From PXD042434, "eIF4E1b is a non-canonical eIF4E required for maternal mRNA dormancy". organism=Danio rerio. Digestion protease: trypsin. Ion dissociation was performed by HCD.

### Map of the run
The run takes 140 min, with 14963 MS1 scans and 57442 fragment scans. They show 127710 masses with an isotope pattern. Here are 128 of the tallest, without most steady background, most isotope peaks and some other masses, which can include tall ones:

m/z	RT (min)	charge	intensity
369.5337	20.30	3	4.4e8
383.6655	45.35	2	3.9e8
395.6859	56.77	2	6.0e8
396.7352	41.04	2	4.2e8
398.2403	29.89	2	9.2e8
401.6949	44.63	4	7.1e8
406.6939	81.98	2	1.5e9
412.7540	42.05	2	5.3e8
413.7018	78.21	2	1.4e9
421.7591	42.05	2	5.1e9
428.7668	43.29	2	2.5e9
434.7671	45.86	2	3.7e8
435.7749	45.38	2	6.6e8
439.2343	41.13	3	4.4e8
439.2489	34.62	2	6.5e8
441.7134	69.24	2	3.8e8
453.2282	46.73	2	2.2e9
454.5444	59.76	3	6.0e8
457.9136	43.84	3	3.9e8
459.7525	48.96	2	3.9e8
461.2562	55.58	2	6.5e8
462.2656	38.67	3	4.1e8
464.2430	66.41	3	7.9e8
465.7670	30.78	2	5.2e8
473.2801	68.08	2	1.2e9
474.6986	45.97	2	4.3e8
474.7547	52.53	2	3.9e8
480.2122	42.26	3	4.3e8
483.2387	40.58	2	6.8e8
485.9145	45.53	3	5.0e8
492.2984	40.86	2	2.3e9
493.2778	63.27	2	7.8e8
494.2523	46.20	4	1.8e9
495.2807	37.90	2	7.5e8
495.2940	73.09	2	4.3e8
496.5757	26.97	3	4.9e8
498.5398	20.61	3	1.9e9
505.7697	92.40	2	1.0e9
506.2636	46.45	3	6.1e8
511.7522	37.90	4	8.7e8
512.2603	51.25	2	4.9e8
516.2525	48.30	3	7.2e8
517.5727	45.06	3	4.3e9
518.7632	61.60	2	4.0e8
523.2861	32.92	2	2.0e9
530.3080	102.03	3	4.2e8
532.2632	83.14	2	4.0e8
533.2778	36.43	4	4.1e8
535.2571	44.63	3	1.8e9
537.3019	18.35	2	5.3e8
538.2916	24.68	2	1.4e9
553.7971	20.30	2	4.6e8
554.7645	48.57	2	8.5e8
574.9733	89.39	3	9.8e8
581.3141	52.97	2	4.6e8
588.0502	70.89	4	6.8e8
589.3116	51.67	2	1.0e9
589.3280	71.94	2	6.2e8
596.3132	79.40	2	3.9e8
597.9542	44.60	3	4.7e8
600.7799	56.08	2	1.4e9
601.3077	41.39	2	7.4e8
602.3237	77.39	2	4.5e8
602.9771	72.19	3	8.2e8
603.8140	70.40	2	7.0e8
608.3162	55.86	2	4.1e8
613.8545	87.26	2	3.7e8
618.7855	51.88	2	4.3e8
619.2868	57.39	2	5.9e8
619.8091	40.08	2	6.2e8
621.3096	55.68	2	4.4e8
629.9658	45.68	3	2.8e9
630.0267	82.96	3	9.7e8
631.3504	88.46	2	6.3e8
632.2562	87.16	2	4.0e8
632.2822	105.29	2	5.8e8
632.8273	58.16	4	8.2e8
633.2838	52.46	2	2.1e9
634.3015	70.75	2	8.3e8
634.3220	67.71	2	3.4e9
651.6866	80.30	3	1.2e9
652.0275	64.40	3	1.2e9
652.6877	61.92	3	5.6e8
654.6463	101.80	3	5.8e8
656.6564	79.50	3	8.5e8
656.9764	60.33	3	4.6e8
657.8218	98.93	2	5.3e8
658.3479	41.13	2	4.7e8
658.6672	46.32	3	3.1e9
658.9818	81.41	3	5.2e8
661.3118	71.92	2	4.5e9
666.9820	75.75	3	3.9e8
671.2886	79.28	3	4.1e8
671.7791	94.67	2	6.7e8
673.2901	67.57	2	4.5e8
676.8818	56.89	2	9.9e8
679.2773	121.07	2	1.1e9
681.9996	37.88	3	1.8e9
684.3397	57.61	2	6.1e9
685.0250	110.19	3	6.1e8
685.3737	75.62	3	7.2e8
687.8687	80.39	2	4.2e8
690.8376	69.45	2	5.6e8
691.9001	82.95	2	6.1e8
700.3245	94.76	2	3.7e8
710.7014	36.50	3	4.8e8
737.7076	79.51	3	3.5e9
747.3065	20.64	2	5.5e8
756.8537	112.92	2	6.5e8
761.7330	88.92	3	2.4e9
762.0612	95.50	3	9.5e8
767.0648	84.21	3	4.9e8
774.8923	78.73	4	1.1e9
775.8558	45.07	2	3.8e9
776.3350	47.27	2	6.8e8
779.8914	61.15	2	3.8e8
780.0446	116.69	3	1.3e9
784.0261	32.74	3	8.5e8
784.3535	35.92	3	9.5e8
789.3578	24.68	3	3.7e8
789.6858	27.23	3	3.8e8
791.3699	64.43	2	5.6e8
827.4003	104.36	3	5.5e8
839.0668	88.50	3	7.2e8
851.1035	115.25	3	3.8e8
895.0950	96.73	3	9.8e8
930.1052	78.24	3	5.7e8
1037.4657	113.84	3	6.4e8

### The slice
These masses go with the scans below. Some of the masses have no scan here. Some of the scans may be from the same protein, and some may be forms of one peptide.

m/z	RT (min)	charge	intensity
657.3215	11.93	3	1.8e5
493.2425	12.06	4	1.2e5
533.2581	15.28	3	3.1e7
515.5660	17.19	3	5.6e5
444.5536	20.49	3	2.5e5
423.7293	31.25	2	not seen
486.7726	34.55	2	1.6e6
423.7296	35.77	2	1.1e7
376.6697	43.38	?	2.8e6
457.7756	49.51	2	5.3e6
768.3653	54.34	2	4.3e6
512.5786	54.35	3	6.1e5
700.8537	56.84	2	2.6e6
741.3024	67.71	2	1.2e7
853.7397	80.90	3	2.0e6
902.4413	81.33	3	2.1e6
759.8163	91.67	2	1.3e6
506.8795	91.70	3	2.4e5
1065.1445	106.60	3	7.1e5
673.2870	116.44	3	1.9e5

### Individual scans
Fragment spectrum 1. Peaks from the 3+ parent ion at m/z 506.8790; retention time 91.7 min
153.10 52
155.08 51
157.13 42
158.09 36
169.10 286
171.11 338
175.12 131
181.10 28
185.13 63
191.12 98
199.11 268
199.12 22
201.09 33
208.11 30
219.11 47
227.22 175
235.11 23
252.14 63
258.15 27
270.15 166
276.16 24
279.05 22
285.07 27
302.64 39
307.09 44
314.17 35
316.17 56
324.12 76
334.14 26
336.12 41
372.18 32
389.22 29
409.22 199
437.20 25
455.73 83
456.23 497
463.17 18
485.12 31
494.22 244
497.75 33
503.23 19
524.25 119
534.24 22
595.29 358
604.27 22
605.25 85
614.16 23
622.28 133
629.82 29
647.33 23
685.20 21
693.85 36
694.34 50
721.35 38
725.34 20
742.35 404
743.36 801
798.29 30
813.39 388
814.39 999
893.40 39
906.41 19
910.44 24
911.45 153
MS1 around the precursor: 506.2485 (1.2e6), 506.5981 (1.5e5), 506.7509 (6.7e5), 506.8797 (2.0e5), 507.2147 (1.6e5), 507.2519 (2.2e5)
Match: IAEC[+45.9877]YGDVQGIC[+45.9877]R [90%]
Source protein: P-type Ca(2+) transporter (atp2b4, Q05AP2)
Peak identities:
a2: 157.13
y1-NH3: 158.09
y1: 175.12
b2: 185.13
y2-NH3: 307.09
b3: 314.17
y2: 324.12
y3: 437.20
b4: 463.17
y4: 494.22
y5-NH3: 605.25
y5: 622.28
y6: 721.35
b7: 798.29
y8: 893.40

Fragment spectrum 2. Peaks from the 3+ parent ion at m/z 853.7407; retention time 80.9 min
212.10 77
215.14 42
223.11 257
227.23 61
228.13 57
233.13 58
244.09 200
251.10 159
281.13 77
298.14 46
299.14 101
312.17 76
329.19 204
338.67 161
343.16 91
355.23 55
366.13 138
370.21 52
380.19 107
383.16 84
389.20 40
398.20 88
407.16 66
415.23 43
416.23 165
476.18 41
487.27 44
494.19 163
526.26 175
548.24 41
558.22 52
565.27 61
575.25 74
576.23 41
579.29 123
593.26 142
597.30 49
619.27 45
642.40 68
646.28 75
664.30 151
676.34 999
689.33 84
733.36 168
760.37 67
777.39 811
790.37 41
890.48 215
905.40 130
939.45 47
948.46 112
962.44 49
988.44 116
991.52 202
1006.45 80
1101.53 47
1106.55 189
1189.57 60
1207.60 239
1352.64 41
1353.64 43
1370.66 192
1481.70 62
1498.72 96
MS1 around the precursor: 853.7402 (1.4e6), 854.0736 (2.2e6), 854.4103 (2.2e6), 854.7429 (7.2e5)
Match: SYDQVAPGGSVQYTDTITPYSPGR [99%]
Source protein: Coagulation factor XIII, A1 polypeptide a, tandem duplicate 1 (f13a1a.1, F1QC84)
Peak identities:
int PGG: 212.10
int TI: 215.14
a2: 223.11
int QV: 228.13
int DQ: 244.09
b2: 251.10
int PGGS: 299.14
y3-NH3: 312.17
y3: 329.19
y6++: 338.67
int DQV: 343.16
b3: 366.13
y7-H2O++: 380.19
y7++: 389.20
int PGGSV: 398.20
int YDQ: 407.16
y4: 416.23
b4-H2O: 476.18
y9-H2O++: 487.27
b4: 494.19
int PGGSVQ: 526.26
b5-H2O: 575.25
b5-NH3: 576.23
y5: 579.29
b5: 593.26
b6-H2O: 646.28
b6: 664.30
y6: 676.34
y7-NH3: 760.37
y7: 777.39
y8: 890.48
y18-H2O++: 939.45
y18++: 948.46
y9: 991.52
y10: 1106.55
y11: 1207.60
y12-H2O: 1352.64
y12-NH3: 1353.64
y12: 1370.66
y13-NH3: 1481.70
y13: 1498.72

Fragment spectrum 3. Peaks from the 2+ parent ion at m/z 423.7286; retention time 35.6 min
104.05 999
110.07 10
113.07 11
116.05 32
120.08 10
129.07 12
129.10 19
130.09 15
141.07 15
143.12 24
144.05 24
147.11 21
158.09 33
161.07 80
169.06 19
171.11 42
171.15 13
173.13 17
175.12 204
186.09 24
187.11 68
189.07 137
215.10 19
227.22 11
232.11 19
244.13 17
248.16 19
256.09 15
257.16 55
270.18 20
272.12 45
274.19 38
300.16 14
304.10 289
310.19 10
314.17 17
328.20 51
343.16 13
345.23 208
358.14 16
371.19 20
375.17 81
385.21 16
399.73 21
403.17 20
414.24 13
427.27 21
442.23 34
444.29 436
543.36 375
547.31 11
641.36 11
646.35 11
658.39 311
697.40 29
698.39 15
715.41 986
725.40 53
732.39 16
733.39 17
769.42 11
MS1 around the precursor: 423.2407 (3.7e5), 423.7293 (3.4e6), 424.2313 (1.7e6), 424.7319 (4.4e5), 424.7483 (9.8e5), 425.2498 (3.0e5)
Match: MGDVVAVR [99%]
Source protein: Fatty acid binding protein 11a (fabp4a, Q66I80)
Peak identities:
imm M: 104.05
int VA-CO: 143.12
y1-NH3: 158.09
a2: 161.07
int VA: 171.11
y1: 175.12
int DV-CO: 187.11
b2: 189.07
int DV: 215.10
y2-NH3: 257.16
int VVA: 270.18
int GDV: 272.12
y2: 274.19
b3: 304.10
int DVV: 314.17
y3-NH3: 328.20
y3: 345.23
int GDVV: 371.19
a4: 375.17
int DVVA: 385.21
b4: 403.17
y4-NH3: 427.27
y4: 444.29
y5: 543.36
y6-NH3: 641.36
y6: 658.39
y7-H2O: 697.40
y7-NH3: 698.39
y7: 715.41

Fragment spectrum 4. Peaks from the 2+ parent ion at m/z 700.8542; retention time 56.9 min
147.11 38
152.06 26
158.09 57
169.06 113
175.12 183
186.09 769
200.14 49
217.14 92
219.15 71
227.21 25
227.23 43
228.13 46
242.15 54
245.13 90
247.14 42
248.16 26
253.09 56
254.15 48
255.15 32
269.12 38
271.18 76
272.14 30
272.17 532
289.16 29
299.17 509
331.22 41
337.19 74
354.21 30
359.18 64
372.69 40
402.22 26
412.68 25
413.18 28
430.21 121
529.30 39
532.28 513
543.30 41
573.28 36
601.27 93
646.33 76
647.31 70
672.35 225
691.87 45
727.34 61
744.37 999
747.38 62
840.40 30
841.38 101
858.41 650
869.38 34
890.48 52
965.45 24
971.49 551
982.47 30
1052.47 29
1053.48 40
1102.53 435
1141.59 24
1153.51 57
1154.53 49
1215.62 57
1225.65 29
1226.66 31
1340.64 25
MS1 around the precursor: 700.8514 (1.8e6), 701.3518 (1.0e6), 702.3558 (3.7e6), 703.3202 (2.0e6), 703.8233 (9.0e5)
Match: ANIMLNPDGSVNR [99%]
Source protein: Coagulation factor XIII, A1 polypeptide a, tandem duplicate 1 (f13a1a.1, F1QC84)
Peak identities:
a2: 158.09
b2-NH3: 169.06
y1: 175.12
b2: 186.09
int NI-CO: 200.14
int IM-CO: 217.14
int NI: 228.13
int IM: 245.13
a3: 271.18
y2-NH3: 272.14
y2: 289.16
b3: 299.17
int NIM: 359.18
y7++: 372.69
a4: 402.22
b4-NH3: 413.18
b4: 430.21
y5: 532.28
b5: 543.30
y6: 647.31
y7-NH3: 727.34
y7: 744.37
y8-H2O: 840.40
y8-NH3: 841.38
y8: 858.41
y9: 971.49
y10: 1102.53
y11: 1215.62

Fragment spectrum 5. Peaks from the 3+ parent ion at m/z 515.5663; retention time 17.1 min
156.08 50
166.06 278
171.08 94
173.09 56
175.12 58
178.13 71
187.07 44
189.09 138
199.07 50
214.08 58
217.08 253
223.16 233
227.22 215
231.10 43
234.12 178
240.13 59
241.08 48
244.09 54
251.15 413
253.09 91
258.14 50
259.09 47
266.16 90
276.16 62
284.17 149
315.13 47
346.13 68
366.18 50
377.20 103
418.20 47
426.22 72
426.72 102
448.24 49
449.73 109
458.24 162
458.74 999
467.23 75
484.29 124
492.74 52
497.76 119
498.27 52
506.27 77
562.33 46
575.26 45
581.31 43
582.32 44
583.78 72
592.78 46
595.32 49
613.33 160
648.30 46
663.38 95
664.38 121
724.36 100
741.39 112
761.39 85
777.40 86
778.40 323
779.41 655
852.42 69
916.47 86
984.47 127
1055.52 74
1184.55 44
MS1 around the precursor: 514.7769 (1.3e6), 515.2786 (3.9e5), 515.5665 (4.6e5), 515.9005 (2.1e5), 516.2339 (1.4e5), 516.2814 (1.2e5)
Match: GSSEEADQQESLHK [99%]
Source protein: Translation initiation factor eIF2B subunit beta (eif2b2, Q6NXC7)
Peak identities:
b3-H2O: 214.08
y2-H2O: 266.16
y2: 284.17
y7-H2O++: 426.22
y7-NH3++: 426.72
y4: 484.29
y8++: 492.74
y10-H2O++: 583.78
y10++: 592.78
y5-H2O: 595.32
y5: 613.33
y11-H2O++: 648.30
y6-NH3: 724.36
y6: 741.39
y7-NH3: 852.42
y8: 984.47
y9: 1055.52
y10: 1184.55
Looks chimeric with: LHDTLATEK, 2+, precursor 514.28. Ions: b2 251.15, y2 276.16, b3 366.18, y3 377.20, y4 448.24, b4 467.23, y7 777.40

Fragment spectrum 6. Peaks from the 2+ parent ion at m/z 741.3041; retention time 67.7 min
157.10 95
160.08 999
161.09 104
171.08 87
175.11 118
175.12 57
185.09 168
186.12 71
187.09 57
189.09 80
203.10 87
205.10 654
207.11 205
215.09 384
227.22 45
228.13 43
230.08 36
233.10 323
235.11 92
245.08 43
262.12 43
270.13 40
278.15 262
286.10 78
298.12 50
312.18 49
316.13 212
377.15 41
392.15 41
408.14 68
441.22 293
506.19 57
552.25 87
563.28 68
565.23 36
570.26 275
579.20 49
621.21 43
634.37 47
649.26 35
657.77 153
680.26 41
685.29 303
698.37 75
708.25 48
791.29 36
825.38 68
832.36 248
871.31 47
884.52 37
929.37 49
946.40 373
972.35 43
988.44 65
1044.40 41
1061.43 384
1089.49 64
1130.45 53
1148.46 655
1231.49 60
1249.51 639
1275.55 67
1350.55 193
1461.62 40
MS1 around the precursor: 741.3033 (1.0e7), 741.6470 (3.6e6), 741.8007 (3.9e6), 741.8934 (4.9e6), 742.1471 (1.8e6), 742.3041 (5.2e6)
Match: MTTSDNFDEYMK [99%]
Source protein: Fatty acid binding protein 11a (fabp4a, Q66I80)
Peak identities:
int TS-CO: 161.09
int TS-H2O: 171.08
int TT-CO: 175.11
int TT-H2O: 185.09
int TS: 189.09
int TT: 203.10
a2: 205.10
b2-H2O: 215.09
int DN: 230.08
b2: 233.10
int DE: 245.08
int NF: 262.12
y2: 278.15
b3-H2O: 316.13
int DNF: 377.15
int FDE: 392.15
int DEY: 408.14
y3: 441.22
int NFDE: 506.19
y4-H2O: 552.25
y4: 570.26
y5: 685.29
y6: 832.36
y7-NH3: 929.37
y7: 946.40
y8-NH3: 1044.40
y8: 1061.43
y9-H2O: 1130.45
y9: 1148.46
y10-H2O: 1231.49
y10: 1249.51
y11: 1350.55

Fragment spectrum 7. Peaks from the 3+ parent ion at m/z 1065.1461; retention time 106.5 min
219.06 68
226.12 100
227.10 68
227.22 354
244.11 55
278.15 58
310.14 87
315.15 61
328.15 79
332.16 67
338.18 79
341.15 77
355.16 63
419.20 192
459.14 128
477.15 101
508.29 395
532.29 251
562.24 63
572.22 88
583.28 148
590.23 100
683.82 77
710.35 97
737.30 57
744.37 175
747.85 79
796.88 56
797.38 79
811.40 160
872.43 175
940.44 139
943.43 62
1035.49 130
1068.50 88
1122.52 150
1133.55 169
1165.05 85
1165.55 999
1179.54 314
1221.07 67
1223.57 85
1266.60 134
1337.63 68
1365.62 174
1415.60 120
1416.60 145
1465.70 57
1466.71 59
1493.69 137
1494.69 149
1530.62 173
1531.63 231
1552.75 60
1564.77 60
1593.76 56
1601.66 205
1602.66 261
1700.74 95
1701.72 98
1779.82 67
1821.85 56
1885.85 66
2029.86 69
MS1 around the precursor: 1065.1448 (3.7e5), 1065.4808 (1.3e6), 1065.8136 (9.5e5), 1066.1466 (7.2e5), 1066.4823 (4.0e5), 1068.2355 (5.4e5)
Match: RFDLPDQYSGWQVADC[+45.9877]TPQETSDGLYR [90%]
Source protein: Coagulation factor XIII, A1 polypeptide a, tandem duplicate 1 (f13a1a.1, F1QC84)
Peak identities:
int PQ: 226.12
int GW: 244.11
int WQ: 315.15
y2: 338.18
int PDQ: 341.15
int PQE: 355.16
b3: 419.20
y4: 508.29
b4: 532.29
y10++: 583.28
y6: 710.35
b6: 744.37
b13++: 796.88
b13++ isotope: 797.38
y7: 811.40
b7: 872.43
y8: 940.44
b8: 1035.49
y9: 1068.50
b9: 1122.52
y10: 1165.55
b10: 1179.54
y11: 1266.60
a11: 1337.63
b11: 1365.62
y12: 1415.60
y12 isotope: 1416.60
b12: 1493.69
b12 isotope: 1494.69
y13: 1530.62
y13 isotope: 1531.63
y14: 1601.66
y14 isotope: 1602.66
y15: 1700.74

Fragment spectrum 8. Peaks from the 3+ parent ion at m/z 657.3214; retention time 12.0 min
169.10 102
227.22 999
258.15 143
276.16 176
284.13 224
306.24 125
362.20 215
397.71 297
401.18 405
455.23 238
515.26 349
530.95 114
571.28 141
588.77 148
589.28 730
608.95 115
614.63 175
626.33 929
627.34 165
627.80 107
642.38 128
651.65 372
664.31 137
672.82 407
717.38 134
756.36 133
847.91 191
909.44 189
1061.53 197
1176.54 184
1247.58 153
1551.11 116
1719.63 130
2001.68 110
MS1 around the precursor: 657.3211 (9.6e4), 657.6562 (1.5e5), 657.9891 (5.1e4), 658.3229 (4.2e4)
Match: RDEPKPADTENKPSEEK [99%]
Source protein: Serrate RNA effector molecule homolog (srrt, Q66I22)
Peak identities:
int PA: 169.10
y2-H2O: 258.15
y2: 276.16
int PAD: 284.13
b6++: 362.20
b7++: 397.71
b3: 401.18
b8++: 455.23
y5-H2O: 571.28
y10++: 588.77
y5: 589.28
b5: 626.33
p-NH3+++: 651.65
y12-NH3++: 664.31
y12++: 672.82
y6: 717.38
b15++: 847.91
b8: 909.44
y9: 1061.53
y10: 1176.54
y11: 1247.58

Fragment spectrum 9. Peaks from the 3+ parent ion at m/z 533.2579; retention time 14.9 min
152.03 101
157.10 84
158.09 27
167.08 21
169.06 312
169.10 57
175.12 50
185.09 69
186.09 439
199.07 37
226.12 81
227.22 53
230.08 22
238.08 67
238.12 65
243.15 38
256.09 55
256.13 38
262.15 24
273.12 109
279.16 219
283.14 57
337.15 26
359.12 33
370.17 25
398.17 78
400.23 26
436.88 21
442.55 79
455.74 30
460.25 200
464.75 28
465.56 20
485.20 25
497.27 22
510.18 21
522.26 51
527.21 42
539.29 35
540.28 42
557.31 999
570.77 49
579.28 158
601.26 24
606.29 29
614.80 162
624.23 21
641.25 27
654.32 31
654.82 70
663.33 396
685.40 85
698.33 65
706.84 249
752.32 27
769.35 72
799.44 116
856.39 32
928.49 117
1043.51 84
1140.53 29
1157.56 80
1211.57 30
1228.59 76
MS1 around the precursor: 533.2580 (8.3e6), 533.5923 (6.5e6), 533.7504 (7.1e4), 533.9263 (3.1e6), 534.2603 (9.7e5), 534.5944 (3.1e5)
Match: no confident match

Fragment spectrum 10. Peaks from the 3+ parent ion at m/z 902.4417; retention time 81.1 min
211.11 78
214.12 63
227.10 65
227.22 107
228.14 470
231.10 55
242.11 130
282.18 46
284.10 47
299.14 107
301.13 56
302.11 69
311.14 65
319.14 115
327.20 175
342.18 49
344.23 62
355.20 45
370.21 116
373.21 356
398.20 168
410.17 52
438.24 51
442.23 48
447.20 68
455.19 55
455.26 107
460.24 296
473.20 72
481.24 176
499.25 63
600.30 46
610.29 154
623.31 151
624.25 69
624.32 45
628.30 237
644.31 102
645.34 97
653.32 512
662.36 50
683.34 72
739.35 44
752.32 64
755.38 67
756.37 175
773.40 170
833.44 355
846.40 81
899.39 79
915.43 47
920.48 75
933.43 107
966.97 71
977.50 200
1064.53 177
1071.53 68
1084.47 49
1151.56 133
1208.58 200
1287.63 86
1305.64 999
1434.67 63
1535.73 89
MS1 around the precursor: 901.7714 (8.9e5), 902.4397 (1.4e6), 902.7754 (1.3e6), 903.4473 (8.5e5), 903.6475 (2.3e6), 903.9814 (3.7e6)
Match: no reliable match

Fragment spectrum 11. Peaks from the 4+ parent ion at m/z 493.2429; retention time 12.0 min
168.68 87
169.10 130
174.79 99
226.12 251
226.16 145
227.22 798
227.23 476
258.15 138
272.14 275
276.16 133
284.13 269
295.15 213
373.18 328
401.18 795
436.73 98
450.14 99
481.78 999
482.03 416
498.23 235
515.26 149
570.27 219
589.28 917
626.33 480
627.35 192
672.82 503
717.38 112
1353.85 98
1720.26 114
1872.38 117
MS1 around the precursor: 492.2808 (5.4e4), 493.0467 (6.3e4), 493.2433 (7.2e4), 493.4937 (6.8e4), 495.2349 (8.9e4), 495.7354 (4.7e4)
Same neutral mass as scan 8, at another charge and at about the same time. Recurring here: scan 8's b3, b5, y2, y5, y6 and y12++.
Match: RDEPKPADTENKPSEEK [99%]
Source protein: Serrate RNA effector molecule homolog (srrt, Q66I22)
Peak identities:
int PA: 169.10
int PK: 226.16
y2-H2O: 258.15
b2: 272.14
y2: 276.16
int PAD: 284.13
y5++: 295.15
a3: 373.18
b3: 401.18
b4: 498.23
b10++: 570.27
y5: 589.28
b5: 626.33
y12++: 672.82
y6: 717.38

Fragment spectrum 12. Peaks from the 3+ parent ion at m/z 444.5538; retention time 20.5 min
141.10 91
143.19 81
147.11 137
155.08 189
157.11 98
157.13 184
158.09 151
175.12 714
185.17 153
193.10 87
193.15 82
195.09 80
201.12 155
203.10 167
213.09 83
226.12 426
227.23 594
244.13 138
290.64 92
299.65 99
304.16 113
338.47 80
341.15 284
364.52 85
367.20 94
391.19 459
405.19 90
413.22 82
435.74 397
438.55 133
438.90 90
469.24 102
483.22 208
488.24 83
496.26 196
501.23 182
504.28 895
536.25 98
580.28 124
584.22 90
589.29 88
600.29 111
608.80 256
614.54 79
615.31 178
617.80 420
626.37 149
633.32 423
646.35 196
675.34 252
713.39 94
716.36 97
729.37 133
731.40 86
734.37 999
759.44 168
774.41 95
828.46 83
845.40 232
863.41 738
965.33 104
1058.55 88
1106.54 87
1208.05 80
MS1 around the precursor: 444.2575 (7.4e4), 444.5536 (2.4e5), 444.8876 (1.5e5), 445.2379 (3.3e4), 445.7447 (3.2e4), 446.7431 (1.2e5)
Match: PGADKETELSER [99%]
Source protein: Translation initiation factor eIF2B subunit beta (eif2b2, Q6NXC7)
Peak identities:
b2: 155.08
y1-H2O: 157.11
y1-NH3: 158.09
y1: 175.12
int LS: 201.12
b3: 226.12
y4-NH3++: 244.13
b6-H2O++: 290.64
b6++: 299.65
y2: 304.16
b4: 341.15
y3: 391.19
p-H2O+++: 438.55
b5: 469.24
y8++: 496.26
y4: 504.28
b6-H2O: 580.28
y10++: 589.29
y11-H2O++: 608.80
y5-H2O: 615.31
y11++: 617.80
y5: 633.32
y6-H2O: 716.36
y6: 734.37
y7-H2O: 845.40
y7: 863.41
y9: 1106.54

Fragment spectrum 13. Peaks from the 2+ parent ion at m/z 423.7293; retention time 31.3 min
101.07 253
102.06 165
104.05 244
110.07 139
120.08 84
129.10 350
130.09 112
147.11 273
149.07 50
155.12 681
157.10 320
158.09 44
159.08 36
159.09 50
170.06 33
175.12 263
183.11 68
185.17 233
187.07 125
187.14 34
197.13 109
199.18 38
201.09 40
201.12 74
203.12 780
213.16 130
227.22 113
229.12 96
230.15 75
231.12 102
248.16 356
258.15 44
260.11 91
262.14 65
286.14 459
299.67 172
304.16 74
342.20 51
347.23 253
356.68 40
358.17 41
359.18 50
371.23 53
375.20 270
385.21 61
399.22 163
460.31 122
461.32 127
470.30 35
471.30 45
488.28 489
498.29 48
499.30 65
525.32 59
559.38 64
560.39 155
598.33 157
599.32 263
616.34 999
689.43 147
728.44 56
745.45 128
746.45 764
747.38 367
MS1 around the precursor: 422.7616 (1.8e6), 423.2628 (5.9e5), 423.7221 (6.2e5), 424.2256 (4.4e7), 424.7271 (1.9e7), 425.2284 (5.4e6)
Match: VMQLAER [99%]
Source protein: Coagulation factor XIII, A1 polypeptide a, tandem duplicate 1 (f13a1a.1, F1QC84)
Peak identities:
imm Q: 101.07
imm E: 102.06
imm M: 104.05
y1-NH3: 158.09
y1: 175.12
a2: 203.12
b2: 231.12
y5-H2O++: 299.67
y2: 304.16
y3-NH3: 358.17
b3: 359.18
y3: 375.20
y4: 488.28
y5-H2O: 598.33
y5-NH3: 599.32
y5: 616.34
y6: 747.38

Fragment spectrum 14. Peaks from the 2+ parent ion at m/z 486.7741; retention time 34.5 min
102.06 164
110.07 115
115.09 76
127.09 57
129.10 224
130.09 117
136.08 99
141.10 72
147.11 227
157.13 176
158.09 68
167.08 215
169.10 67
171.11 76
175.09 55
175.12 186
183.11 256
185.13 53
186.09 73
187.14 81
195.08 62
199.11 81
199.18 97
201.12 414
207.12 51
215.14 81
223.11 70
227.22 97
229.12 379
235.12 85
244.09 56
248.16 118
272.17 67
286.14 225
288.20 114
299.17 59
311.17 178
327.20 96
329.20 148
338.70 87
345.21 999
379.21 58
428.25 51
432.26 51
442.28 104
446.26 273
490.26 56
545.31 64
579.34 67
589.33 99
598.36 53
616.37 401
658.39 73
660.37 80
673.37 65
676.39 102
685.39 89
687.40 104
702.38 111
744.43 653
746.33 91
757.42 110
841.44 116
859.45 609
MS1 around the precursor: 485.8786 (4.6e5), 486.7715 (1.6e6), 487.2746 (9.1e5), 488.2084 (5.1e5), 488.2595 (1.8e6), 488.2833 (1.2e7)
Match: LDGAGLTPTK [99%]
Source protein: Coagulation factor XIII, A1 polypeptide a, tandem duplicate 1 (f13a1a.1, F1QC84)
Peak identities:
y1-H2O: 129.10
y1-NH3: 130.09
y1: 147.11
int GL: 171.11
int GAG: 186.09
int LT-CO: 187.14
int TP: 199.11
a2: 201.12
int LT: 215.14
b2: 229.12
int DGA: 244.09
y2: 248.16
b3: 286.14
int GAGL: 299.17
y3-H2O: 327.20
y3: 345.21
y4-H2O: 428.25
y4: 446.26
y6-H2O: 598.36
y6: 616.37
y7: 687.40
y8: 744.43
y9-H2O: 841.44
y9: 859.45

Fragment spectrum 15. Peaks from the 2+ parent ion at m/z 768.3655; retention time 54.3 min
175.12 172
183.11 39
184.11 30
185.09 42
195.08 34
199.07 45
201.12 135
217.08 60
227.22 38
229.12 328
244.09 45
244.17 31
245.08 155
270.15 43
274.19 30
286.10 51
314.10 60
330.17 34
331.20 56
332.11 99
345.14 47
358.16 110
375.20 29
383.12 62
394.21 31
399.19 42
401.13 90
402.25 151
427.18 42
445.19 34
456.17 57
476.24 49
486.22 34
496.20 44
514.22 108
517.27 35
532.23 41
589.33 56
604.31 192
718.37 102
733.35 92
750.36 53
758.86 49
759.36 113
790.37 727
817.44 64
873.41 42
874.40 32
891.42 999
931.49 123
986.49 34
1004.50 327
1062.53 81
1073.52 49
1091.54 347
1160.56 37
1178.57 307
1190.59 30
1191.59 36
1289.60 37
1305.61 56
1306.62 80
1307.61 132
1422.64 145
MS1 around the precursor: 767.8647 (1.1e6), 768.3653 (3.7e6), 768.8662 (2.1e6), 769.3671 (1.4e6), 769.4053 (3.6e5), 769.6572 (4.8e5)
Match: IDESSLTGESDQVR [99%]
Source protein: P-type Ca(2+) transporter (atp2b4, Q05AP2)
Peak identities:
y1: 175.12
int ES-H2O: 199.07
a2: 201.12
int ES: 217.08
b2: 229.12
int DQ: 244.09
int DE: 245.08
y2: 274.19
int DES-H2O: 314.10
a3: 330.17
int DES: 332.11
b3: 358.16
y3: 402.25
b4-H2O: 427.18
b4: 445.19
b5-H2O: 514.22
y4: 517.27
b5: 532.23
y5: 604.31
y6: 733.35
p-H2O++: 759.36
y7: 790.37
y8-H2O: 873.41
y8-NH3: 874.40
y8: 891.42
y9-H2O: 986.49
y9: 1004.50
y10-H2O: 1073.52
y10: 1091.54
y11-H2O: 1160.56
y11: 1178.57
y12-H2O: 1289.60
y12: 1307.61
y13: 1422.64

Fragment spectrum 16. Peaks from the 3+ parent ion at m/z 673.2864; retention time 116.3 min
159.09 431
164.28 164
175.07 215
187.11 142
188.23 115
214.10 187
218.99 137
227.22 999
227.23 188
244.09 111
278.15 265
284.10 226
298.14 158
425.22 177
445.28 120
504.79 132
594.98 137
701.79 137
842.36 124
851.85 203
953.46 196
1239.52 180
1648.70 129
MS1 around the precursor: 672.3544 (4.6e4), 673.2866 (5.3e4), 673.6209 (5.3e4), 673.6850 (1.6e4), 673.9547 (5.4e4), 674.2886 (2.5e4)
Match: DSIWNYHC[+45.9877]WNEVFMK [90%]
Source protein: Coagulation factor XIII, A1 polypeptide a, tandem duplicate 1 (f13a1a.1, F1QC84)
Peak identities:
imm W: 159.09
a2: 175.07
int NE: 244.09
y2: 278.15
b3-H2O: 298.14
y3: 425.22
y10++: 701.79
y12++: 851.85
y7: 953.46
y9: 1239.52

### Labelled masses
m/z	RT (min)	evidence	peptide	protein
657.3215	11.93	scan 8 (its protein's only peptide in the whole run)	RDEPKPADTENKPSEEK	srrt (rests on one peptide)
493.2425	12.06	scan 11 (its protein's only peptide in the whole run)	RDEPKPADTENKPSEEK	srrt (rests on one peptide)
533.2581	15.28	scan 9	unlabelled	-
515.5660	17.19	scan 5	GSSEEADQQESLHK	eif2b2
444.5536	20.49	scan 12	PGADKETELSER	eif2b2
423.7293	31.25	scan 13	VMQLAER	f13a1a.1
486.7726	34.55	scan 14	LDGAGLTPTK	f13a1a.1
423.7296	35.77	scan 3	MGDVVAVR	fabp4a
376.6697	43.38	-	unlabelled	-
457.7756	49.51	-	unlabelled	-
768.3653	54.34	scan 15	IDESSLTGESDQVR	atp2b4
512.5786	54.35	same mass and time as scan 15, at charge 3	IDESSLTGESDQVR	atp2b4
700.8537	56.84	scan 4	ANIMLNPDGSVNR	f13a1a.1
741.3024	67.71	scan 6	MTTSDNFDEYMK	fabp4a
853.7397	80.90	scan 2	SYDQVAPGGSVQYTDTITPYSPGR	f13a1a.1
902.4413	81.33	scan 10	unlabelled	-
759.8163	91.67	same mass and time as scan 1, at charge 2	IAEC[+45.9877]YGDVQGIC[+45.9877]R	atp2b4
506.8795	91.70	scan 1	IAEC[+45.9877]YGDVQGIC[+45.9877]R	atp2b4
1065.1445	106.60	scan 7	RFDLPDQYSGWQVADC[+45.9877]TPQETSDGLYR	f13a1a.1
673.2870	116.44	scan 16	DSIWNYHC[+45.9877]WNEVFMK	f13a1a.1

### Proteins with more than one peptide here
- Scans 1 and 15: 2 peptides of P-type Ca(2+) transporter (atp2b4, Q05AP2). These scans cover residues 45-57 and 234-247 of its 316 residues.
- Scans 2, 4, 7, 13, 14 and 16: 6 peptides of Coagulation factor XIII, A1 polypeptide a, tandem duplicate 1 (f13a1a.1, F1QC84). These scans cover residues 352-364, 369-410, 495-501, 666-675 and 678-701 of its 726 residues.
- Scans 3 and 6: 2 peptides of Fatty acid binding protein 11a (fabp4a, Q66I80). These scans cover residues 11-22 and 121-128 of its 134 residues.
- Scans 5 and 12: 2 peptides of Translation initiation factor eIF2B subunit beta (eif2b2, Q6NXC7). These scans cover residues 2-13 and 101-114 of its 355 residues.